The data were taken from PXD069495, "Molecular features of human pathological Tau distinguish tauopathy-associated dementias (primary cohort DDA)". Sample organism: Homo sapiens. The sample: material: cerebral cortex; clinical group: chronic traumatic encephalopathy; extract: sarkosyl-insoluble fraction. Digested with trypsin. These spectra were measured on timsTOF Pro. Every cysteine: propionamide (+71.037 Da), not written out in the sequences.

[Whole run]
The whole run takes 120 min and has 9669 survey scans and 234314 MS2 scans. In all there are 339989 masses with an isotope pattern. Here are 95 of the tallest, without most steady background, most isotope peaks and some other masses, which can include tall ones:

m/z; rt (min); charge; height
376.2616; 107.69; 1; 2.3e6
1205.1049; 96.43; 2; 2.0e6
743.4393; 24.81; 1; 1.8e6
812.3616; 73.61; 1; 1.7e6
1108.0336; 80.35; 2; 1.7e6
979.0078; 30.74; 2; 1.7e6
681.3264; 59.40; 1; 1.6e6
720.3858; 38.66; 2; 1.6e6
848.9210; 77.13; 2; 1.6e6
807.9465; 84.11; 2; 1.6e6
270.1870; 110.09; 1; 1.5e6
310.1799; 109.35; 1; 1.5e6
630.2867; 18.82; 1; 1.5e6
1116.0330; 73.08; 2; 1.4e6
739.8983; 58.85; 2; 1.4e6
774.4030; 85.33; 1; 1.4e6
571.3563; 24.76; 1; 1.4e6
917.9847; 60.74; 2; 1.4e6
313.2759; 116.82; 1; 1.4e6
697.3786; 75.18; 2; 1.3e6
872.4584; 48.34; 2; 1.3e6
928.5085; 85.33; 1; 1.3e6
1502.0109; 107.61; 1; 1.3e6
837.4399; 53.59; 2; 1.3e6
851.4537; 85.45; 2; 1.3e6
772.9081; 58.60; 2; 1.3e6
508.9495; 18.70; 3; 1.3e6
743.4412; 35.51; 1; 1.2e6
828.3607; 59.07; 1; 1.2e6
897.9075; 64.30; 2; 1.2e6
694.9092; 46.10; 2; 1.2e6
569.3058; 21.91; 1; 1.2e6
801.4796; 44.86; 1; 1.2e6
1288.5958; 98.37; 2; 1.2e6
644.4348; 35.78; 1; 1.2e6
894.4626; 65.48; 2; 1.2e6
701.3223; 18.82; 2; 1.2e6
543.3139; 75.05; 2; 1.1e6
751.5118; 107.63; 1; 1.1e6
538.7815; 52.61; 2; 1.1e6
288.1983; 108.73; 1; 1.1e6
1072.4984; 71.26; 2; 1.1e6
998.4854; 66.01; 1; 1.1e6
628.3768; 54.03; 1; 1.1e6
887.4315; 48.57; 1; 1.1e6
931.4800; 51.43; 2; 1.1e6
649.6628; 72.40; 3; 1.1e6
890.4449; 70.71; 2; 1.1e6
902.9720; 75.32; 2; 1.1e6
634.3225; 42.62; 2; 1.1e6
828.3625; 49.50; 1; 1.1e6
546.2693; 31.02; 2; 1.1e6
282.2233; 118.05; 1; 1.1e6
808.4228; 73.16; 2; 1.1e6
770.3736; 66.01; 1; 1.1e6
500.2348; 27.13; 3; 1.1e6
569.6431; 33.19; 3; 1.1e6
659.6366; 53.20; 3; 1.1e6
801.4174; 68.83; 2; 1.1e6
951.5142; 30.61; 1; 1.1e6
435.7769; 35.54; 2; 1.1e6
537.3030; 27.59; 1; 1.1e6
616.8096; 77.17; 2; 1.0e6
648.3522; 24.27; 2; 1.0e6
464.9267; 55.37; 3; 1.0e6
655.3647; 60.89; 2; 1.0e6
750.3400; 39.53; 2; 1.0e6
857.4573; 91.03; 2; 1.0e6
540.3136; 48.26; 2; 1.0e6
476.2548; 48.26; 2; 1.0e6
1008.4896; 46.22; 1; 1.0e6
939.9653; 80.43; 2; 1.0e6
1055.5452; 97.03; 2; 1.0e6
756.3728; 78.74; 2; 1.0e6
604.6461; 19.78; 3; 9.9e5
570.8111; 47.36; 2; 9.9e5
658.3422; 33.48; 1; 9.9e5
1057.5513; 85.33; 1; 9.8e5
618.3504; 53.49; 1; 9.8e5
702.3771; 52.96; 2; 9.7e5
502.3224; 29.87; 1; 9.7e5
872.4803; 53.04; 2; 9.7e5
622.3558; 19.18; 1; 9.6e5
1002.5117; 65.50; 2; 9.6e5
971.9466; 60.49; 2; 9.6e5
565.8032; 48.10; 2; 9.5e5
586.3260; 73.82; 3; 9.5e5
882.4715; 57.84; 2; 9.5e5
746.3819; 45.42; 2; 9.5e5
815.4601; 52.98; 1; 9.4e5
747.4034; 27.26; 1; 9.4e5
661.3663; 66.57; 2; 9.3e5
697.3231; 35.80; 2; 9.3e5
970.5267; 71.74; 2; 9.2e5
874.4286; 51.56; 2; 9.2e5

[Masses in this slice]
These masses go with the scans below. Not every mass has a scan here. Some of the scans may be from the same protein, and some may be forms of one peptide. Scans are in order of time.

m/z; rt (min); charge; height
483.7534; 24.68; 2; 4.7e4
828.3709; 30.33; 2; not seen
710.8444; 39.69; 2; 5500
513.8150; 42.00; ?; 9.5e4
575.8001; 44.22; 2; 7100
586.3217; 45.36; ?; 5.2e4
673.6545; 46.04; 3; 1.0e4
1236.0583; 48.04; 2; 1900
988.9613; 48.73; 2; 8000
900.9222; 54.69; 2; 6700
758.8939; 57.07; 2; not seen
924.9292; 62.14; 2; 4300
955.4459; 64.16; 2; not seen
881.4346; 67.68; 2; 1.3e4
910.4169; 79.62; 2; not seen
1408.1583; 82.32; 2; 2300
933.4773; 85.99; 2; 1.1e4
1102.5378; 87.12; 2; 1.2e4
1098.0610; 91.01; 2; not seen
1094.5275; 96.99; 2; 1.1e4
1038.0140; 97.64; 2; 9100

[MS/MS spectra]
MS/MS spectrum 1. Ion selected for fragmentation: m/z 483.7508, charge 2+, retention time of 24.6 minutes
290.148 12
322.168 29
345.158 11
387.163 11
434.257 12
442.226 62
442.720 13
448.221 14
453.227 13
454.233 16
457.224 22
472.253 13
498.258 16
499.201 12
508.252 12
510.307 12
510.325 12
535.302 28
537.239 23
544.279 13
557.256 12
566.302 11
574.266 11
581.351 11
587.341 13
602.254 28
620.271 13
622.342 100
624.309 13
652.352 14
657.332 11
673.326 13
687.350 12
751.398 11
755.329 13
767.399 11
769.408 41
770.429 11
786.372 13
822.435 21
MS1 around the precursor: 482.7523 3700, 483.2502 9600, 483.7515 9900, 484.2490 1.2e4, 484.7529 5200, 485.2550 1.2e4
Candidates:
- GS[Dehydrated]AFSTSISK	70%
Protein: Phenylalanine--tRNA ligase alpha subunit (FARSA, Q9Y285), if the peptide is right
Peaks accounted for: 434.257: y4, 535.302: y5, 622.342: y6, 769.408: y7, 345.158: b4, 620.271: b7, 751.398: y7-H2O, 822.435: y8-H2O, 602.254: b7-H2O

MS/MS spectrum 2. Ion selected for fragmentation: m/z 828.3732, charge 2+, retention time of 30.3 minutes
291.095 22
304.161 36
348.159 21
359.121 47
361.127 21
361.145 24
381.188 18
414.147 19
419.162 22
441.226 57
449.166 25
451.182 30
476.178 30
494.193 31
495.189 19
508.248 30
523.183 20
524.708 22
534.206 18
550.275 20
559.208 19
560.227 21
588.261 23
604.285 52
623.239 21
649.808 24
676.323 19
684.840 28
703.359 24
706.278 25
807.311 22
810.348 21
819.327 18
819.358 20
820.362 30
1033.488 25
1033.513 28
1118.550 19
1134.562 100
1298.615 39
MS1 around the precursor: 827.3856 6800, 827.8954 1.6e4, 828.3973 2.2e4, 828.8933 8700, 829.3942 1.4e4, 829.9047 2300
Candidates:
- N[Deamidated]GDAYTTTQVYHER	90%
Protein: Transmembrane protein 151A (TMEM151A, Q8N4L1) (or a close relative)
Peaks accounted for: 304.161: y2, 441.226: y3, 604.285: y4, 703.359: y5, 1033.513: y8, 1134.562: y9, 684.840: y11++, 359.121: b4, 623.239: b6, 508.248: y8-H2O++, 676.323: y11-NH3++, 706.278: b7-H2O, 807.311: b8-H2O, 819.358: prec-H2O++, 451.182: internal DAYT

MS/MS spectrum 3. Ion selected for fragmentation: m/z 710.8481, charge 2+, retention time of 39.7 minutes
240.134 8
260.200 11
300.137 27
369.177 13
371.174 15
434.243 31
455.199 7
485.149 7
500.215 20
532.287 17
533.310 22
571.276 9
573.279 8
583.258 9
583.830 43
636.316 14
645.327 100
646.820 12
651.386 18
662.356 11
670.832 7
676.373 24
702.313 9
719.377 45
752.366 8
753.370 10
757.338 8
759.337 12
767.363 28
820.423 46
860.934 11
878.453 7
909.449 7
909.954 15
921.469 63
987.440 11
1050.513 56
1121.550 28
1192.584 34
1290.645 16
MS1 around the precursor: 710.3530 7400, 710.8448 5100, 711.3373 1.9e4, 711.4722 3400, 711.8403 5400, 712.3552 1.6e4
Candidates:
- MPAAETTGEVCLK	99%
Protein: von Willebrand factor A domain-containing protein 5A (VWA5A, O00534)
Peaks accounted for: 260.200: y2, 434.243: y3, 533.310: y4, 662.356: y5, 719.377: y6, 820.423: y7, 921.469: y8, 1050.513: y9, 1121.550: y10, 1192.584: y11, 645.327: y12++, 300.137: b3, 371.174: b4, 500.215: b5, 702.313: b7, 759.337: b8, 987.440: b10, 636.316: y12-H2O++, 583.258: b6-H2O, 240.134: internal PAA, 369.177: internal PAAE, 571.276: internal PAAETT

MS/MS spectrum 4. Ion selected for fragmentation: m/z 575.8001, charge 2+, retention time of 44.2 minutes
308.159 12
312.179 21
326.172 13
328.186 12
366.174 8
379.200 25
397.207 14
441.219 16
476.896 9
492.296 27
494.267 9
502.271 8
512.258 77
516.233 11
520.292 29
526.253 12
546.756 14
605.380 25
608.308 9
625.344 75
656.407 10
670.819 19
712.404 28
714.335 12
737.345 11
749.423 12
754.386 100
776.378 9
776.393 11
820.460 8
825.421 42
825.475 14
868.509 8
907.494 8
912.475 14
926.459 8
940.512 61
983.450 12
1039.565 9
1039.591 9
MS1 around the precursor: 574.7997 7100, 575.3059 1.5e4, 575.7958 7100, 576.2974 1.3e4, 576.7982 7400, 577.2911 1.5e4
Candidates:
- [Gln->pyro-Glu]-QLTAELAEHR	99%
Protein: PH and SEC7 domain-containing protein 2 (PSD2, Q9BQI7)
Peaks accounted for: 312.179: y2, 441.219: y3, 512.258: y4, 625.344: y5, 754.386: y6, 825.421: y7, 926.459: y8, 1039.565: y9, 326.172: b3, 397.207: b4, 526.253: b5, 608.308: y5-NH3, 308.159: b3-H2O, 379.200: b4-H2O

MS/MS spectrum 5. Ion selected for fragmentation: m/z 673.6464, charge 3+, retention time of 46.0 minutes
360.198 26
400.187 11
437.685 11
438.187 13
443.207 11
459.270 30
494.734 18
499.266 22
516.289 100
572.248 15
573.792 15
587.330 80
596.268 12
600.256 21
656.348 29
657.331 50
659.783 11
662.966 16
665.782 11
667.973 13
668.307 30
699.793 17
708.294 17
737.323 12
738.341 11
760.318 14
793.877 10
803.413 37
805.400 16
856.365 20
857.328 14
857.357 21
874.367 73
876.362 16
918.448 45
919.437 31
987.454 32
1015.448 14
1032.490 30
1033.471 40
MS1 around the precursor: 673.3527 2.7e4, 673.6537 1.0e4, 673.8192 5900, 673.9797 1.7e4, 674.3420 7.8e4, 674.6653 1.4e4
Candidates:
- NGMASEGLNSSLCSPGHER via the M+2 peak	20%
- N[Deamidated]GMASEGLNSSLCSPGHER via the M+1 peak	5%
Either deamidation, or the instrument picked a heavier isotope.
Protein: PH and SEC7 domain-containing protein 2 (PSD2, Q9BQI7), if the peptide is right
Peaks accounted for, assuming the first: 856.365: y7, 760.318: b8, 874.367: b9, 857.357: b17++

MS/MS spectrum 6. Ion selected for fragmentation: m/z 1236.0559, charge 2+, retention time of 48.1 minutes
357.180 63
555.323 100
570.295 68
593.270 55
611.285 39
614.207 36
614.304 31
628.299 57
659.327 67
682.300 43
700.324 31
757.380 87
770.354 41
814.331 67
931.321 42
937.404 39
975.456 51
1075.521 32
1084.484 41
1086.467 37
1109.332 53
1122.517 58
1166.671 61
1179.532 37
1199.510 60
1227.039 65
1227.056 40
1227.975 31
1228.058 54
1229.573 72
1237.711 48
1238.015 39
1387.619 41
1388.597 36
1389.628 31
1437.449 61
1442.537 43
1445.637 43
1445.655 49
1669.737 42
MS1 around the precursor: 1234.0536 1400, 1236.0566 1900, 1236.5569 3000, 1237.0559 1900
Candidates:
- NLEEAAAAEQGGGCDQVDSSPVPR	90%
Protein: Inner nuclear membrane protein Man1 (LEMD3, Q9Y2U8)
Peaks accounted for: 555.323: y5, 757.380: y7, 1387.619: y13, 1122.517: y22++, 357.180: b3, 628.299: b6, 770.354: b8, 1084.484: b11, 682.300: b7-NH3, 1227.056: prec-H2O++

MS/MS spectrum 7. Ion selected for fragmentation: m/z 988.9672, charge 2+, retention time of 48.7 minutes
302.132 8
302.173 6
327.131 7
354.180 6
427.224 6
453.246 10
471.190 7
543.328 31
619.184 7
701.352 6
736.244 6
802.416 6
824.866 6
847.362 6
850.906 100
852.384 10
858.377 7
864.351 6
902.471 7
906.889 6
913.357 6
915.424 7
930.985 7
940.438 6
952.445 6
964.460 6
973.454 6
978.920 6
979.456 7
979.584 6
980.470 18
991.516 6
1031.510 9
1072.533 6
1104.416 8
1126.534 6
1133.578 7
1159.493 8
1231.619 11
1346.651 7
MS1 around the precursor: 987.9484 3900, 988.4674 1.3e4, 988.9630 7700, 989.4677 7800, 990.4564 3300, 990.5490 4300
Candidates:
- FQPEENTVETEEPLSAR via the M+1 peak	40%
- FQ[Deamidated]PEENTVETEEPLSAR	30%
- FQPEEN[Deamidated]TVETEEPLSAR	20%
Protein: GRAM domain-containing protein 4 (GRAMD4, Q6IC98)
Peaks accounted for, assuming the first: 543.328: y5, 902.471: y8, 1031.510: y9, 1231.619: y11, 850.906: y15++, 979.456: prec-H2O++, 427.224: internal EPLS

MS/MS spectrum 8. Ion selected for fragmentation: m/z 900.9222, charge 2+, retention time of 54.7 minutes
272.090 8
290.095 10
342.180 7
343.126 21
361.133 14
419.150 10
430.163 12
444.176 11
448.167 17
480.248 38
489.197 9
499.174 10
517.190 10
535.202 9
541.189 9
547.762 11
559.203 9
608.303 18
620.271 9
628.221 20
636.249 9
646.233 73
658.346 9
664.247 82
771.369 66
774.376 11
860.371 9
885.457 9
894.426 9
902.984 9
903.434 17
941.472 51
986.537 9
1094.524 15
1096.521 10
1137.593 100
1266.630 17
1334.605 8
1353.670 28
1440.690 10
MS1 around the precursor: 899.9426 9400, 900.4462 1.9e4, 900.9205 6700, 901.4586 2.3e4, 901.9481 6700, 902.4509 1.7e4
Candidates:
- SDSASSEPVGIYQGFEK	99%
Protein: Protein kinase C delta type (PRKCD, Q05655)
Peaks accounted for: 480.248: y4, 608.303: y5, 771.369: y6, 941.472: y8, 1137.593: y10, 1266.630: y11, 1353.670: y12, 1440.690: y13, 290.095: b3, 361.133: b4, 448.167: b5, 535.202: b6, 664.247: b7, 860.371: b9, 272.090: b3-H2O, 343.126: b4-H2O, 430.163: b5-H2O, 517.190: b6-H2O, 646.233: b7-H2O, 636.249: a7

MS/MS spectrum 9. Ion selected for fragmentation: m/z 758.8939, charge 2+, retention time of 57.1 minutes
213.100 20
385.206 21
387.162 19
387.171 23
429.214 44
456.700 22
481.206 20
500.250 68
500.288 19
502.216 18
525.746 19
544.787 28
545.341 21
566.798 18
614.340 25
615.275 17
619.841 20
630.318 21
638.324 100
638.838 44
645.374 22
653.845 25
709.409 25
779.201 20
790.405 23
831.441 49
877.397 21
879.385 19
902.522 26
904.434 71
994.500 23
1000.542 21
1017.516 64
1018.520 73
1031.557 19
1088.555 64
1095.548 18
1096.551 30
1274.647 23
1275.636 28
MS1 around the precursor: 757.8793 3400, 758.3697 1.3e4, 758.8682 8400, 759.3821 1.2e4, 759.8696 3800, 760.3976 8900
Candidates:
- LEWAIDEDELRK	90%
Protein: PH and SEC7 domain-containing protein 2 (PSD2, Q9BQI7)
Peaks accounted for: 545.341: y4, 904.434: y7, 1017.516: y8, 1088.555: y9, 544.787: y9++, 1274.647: y10, 429.214: b3, 500.250: b4, 1018.520: y8 isotope

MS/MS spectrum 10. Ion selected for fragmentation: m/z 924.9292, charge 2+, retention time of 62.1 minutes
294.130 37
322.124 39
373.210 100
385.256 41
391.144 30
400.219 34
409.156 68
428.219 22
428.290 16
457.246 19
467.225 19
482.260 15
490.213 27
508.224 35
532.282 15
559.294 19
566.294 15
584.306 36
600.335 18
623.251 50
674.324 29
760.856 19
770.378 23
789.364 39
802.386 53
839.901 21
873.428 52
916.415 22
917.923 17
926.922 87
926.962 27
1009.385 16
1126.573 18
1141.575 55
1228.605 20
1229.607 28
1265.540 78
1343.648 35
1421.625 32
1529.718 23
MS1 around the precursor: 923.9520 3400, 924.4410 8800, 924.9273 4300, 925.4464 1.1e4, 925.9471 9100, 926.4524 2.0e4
Candidates:
- DGVGVGVSCMAQDCPLR	99%
Protein: E3 ubiquitin-protein ligase ARIH2 (ARIH2, O95376)
Peaks accounted for: 385.256: y3, 559.294: y4, 674.324: y5, 802.386: y6, 873.428: y7, 1265.540: y10, 1421.625: y12, 760.856: y13++, 789.364: y14++, 428.219: b5, 584.306: b7, 467.225: b6-H2O, 566.294: b7-H2O, 400.219: a5, 916.415: prec-NH3++

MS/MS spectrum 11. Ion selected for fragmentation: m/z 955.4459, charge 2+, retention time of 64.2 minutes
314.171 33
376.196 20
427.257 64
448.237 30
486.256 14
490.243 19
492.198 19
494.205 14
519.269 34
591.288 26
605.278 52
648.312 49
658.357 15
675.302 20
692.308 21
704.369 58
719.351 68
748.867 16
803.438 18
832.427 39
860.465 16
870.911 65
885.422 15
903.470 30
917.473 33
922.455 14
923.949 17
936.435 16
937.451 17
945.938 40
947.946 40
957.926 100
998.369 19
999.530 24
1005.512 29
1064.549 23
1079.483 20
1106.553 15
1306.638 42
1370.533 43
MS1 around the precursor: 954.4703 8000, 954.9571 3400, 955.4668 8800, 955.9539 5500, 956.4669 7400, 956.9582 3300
Candidates:
- DVVLIDDDVECTM[Oxidation]VEK	90%
Protein: Protein kinase C delta type (PRKCD, Q05655)
Peaks accounted for: 1370.533: y11, 314.171: b3, 427.257: b4, 885.422: b8

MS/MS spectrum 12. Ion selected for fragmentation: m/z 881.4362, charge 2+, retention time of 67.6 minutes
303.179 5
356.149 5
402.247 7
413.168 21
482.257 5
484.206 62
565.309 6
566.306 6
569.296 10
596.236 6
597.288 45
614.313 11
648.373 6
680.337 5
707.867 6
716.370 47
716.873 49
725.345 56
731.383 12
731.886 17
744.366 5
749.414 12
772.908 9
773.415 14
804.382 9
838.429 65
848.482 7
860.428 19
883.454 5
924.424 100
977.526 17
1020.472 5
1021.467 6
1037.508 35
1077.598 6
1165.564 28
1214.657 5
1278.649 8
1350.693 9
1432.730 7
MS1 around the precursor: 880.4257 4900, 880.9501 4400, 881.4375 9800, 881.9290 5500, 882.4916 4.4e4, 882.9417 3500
Candidates:
- DPAEALQLPM[Oxidation]DYVQR	99%
Protein: Phenylalanine--tRNA ligase alpha subunit (FARSA, Q9Y285)
Peaks accounted for: 303.179: y2, 402.247: y3, 565.309: y4, 680.337: y5, 924.424: y7, 1037.508: y8, 1165.564: y9, 1278.649: y10, 413.168: b4, 484.206: b5, 597.288: b6, 725.345: b7, 838.429: b8, 860.428: y7-CH4SO, 1020.472: y8-NH3, 1214.657: y10-CH4SO, 569.296: a6, 482.257: internal PAEAL, 1021.467: y8-NH3 isotope

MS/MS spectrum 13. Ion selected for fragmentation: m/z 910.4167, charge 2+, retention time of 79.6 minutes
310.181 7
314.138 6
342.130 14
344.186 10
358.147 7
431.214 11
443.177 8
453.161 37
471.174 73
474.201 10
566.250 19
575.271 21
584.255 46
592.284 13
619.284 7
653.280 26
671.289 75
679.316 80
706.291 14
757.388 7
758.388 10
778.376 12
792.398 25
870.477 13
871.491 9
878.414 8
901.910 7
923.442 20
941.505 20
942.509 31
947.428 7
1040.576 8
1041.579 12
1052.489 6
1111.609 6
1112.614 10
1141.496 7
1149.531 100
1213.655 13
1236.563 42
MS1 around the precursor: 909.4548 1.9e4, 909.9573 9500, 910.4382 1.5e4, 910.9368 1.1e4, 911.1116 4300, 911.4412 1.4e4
Candidates:
- [Gln->pyro-Glu]-QETELSPEMISSGSWR	99%
Protein: Phenylalanine--tRNA ligase alpha subunit (FARSA, Q9Y285)
Peaks accounted for: 592.284: y5, 679.316: y6, 792.398: y7, 923.442: y8, 1052.489: y9, 1149.531: y10, 575.271: y10++, 1236.563: y11, 342.130: b3, 471.174: b4, 584.255: b5, 671.289: b6, 1141.496: b10, 453.161: b4-H2O, 566.250: b5-H2O, 653.280: b6-H2O, 314.138: a3, 443.177: a4, 901.910: prec-NH3++, 431.214: internal TELS
Apparently also in the isolation window: LMNDMTAVALNYGIYK (2+, m/z 908.96): 474.201: b4, 706.291: b6, 757.388: y6, 870.477: y7, 941.505: y8, 947.428: b9, 1040.576: y9, 1111.609: y10

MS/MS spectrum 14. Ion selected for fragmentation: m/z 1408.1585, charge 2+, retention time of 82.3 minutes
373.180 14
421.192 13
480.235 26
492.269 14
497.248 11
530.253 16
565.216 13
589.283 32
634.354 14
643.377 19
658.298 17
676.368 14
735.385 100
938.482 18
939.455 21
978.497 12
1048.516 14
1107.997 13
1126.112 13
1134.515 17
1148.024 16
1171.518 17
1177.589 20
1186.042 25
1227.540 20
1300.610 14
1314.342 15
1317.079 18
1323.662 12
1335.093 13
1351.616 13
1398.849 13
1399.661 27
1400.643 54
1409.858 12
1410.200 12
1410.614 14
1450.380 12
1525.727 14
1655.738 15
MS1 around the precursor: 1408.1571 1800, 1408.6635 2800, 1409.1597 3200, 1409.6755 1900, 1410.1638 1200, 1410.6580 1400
Candidates:
- IAFNSYELGSLQAEDEANQPFCAVK	90%
Protein: Protein kinase C delta type (PRKCD, Q05655)
Peaks accounted for: 735.385: y6, 1048.516: y9, 1177.589: y10, 939.455: y17++, 1351.616: y24++, 1323.662: b12, 1399.661: prec-NH3++, 589.283: internal PFCAV

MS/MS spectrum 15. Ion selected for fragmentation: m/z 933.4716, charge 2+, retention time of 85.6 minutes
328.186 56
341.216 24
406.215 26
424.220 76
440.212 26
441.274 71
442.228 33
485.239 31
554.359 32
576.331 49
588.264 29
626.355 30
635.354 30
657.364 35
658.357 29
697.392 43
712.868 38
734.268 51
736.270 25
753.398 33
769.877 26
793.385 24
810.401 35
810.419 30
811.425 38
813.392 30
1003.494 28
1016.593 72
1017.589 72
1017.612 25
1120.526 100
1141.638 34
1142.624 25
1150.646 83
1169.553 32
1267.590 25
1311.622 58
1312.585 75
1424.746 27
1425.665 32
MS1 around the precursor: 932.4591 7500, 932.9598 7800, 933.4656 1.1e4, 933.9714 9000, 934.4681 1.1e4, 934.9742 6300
Candidates:
- DVILLGDFNADCASLTK	90%
Protein: Deoxyribonuclease-1-like 1 (DNASE1L1, P49184)
Peaks accounted for: 440.212: y8++, 1312.585: y12, 1425.665: y13, 769.877: y14++, 328.186: b3, 441.274: b4, 554.359: b5

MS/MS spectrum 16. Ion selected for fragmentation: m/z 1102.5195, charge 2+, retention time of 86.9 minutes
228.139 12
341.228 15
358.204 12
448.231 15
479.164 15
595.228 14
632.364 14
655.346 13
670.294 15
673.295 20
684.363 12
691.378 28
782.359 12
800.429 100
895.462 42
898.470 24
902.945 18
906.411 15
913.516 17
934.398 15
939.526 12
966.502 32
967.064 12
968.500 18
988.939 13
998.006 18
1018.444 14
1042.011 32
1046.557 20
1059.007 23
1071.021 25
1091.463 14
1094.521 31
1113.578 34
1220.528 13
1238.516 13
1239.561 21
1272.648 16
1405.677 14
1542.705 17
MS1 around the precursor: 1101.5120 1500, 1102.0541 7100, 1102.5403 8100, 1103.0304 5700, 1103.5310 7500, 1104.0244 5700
Candidates:
- NLIDSM[Oxidation]DQSAFAGFSFVNPK	90%
Protein: Protein kinase C delta type (PRKCD, Q05655)
Peaks accounted for: 358.204: y3, 691.378: y6, 895.462: y8, 966.502: y9, 1113.578: y10, 988.939: y18++, 228.139: b2, 1091.463: b10, 1238.516: b11, 673.295: b6-NH3, 1220.528: b11-H2O

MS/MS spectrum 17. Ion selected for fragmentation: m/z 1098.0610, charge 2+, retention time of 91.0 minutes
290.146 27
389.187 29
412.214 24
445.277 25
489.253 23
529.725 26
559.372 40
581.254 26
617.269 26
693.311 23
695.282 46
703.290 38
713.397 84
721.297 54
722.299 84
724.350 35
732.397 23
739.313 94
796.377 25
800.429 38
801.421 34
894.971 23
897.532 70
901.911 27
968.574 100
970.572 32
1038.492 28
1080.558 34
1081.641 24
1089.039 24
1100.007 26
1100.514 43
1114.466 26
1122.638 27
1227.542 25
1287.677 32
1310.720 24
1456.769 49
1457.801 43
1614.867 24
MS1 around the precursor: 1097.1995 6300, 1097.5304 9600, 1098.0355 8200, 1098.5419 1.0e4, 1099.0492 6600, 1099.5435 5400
Candidates:
- ASTFCGTPDYIAPEILQGLK	90%
Protein: Protein kinase C delta type (PRKCD, Q05655)
Peaks accounted for: 445.277: y4, 897.532: y8, 968.574: y9, 1081.641: y10, 1614.867: y15, 894.971: y16++, 739.313: b7, 1114.466: b10, 1227.542: b11, 389.187: b4-H2O, 721.297: b7-H2O, 1089.039: prec-H2O++

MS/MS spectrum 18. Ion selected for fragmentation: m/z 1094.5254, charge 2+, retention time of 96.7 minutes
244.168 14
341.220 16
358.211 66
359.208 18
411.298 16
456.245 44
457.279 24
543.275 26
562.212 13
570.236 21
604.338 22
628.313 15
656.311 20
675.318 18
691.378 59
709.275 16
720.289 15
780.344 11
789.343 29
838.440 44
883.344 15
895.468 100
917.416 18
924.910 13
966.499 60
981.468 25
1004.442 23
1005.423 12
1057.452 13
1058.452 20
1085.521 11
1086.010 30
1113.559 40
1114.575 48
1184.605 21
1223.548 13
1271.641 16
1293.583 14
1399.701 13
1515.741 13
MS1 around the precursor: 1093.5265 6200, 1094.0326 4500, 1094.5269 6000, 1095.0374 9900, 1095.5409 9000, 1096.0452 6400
Against scan 16, this peptide measures about 15.99 Da lighter. Shared peaks include scan 16's y3, y6, y8, y9 and y10.
Candidates:
- NLIDSMDQSAFAGFSFVNPK	99%
Protein: Protein kinase C delta type (PRKCD, Q05655)
Peaks accounted for: 244.168: y2, 358.211: y3, 457.279: y4, 604.338: y5, 691.378: y6, 838.440: y7, 895.468: y8, 966.499: y9, 1113.559: y10, 1184.605: y11, 1271.641: y12, 1399.701: y13, 341.220: b3, 456.245: b4, 543.275: b5, 789.343: b7, 917.416: b8, 1004.442: b9, 1293.583: b12, 656.311: b6-H2O, 1057.452: b10-H2O, 1058.452: b10-NH3, 1085.521: prec-H2O++, 1086.010: prec-NH3++

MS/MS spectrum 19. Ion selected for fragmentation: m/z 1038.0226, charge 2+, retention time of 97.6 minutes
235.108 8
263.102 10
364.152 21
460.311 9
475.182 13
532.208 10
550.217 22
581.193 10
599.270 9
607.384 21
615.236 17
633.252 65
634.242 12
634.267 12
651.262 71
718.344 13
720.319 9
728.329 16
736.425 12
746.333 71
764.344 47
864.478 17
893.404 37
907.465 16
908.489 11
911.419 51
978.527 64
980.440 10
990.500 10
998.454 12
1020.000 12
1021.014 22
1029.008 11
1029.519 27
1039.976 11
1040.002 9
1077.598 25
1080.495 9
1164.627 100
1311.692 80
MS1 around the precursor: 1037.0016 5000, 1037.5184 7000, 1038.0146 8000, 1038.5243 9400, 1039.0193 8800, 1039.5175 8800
Candidates:
- DFTEGTLFSVNQEFSLIK	99%
Protein: Cullin-5 (CUL5, Q93034)
Peaks accounted for: 460.311: y4, 607.384: y5, 736.425: y6, 864.478: y7, 978.527: y8, 1077.598: y9, 1164.627: y10, 1311.692: y11, 263.102: b2, 364.152: b3, 550.217: b5, 651.262: b6, 764.344: b7, 911.419: b8, 998.454: b9, 475.182: b4-H2O, 532.208: b5-H2O, 633.252: b6-H2O, 746.333: b7-H2O, 893.404: b8-H2O, 980.440: b9-H2O, 235.108: a2, 1029.008: prec-H2O++, 1029.519: prec-NH3++

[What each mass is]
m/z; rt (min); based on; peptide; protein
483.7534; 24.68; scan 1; GS[Dehydrated]AFSTSISK (uncertain); FARSA, if the peptide is right
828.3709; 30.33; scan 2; N[Deamidated]GDAYTTTQVYHER; TMEM151A (or a close relative)
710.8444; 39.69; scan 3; MPAAETTGEVCLK; VWA5A
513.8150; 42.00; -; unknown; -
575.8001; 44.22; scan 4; [Gln->pyro-Glu]-QLTAELAEHR; PSD2
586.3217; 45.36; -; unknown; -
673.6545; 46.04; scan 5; NGMASEGLNSSLCSPGHER via the M+2 peak (only a guess); PSD2, if the peptide is right
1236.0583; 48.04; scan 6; NLEEAAAAEQGGGCDQVDSSPVPR; LEMD3
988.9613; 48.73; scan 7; FQPEENTVETEEPLSAR via the M+1 peak (modification uncertain); GRAMD4
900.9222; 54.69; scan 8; SDSASSEPVGIYQGFEK; PRKCD
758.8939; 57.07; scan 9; LEWAIDEDELRK; PSD2
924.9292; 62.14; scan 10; DGVGVGVSCMAQDCPLR; ARIH2
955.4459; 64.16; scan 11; DVVLIDDDVECTM[Oxidation]VEK; PRKCD
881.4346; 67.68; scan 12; DPAEALQLPM[Oxidation]DYVQR; FARSA
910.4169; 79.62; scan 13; [Gln->pyro-Glu]-QETELSPEMISSGSWR; FARSA
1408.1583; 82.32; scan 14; IAFNSYELGSLQAEDEANQPFCAVK; PRKCD
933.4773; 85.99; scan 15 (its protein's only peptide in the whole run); DVILLGDFNADCASLTK; DNASE1L1 (rests on one peptide)
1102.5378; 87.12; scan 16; NLIDSM[Oxidation]DQSAFAGFSFVNPK; PRKCD
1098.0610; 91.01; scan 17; ASTFCGTPDYIAPEILQGLK; PRKCD
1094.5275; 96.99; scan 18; NLIDSMDQSAFAGFSFVNPK; PRKCD
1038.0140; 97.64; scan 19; DFTEGTLFSVNQEFSLIK; CUL5

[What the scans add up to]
- Scans 4 and 9: 2 peptides of PH and SEC7 domain-containing protein 2 (PSD2, Q9BQI7). These scans cover residues 464-475 and 669-678 of its 771 residues. Scan 5 may belong here too.
- Scans 8, 11, 14, 16, 17 and 18: 5 peptides of Protein kinase C delta type (PRKCD, Q05655). These scans cover residues 7-31, 302-318, 383-398, 505-524 and 650-669 of its 676 residues.
- Scans 12 and 13: 2 peptides of Phenylalanine--tRNA ligase alpha subunit (FARSA, Q9Y285). These scans cover residues 188-203 and 281-295 of its 508 residues. Scan 1 may belong here too.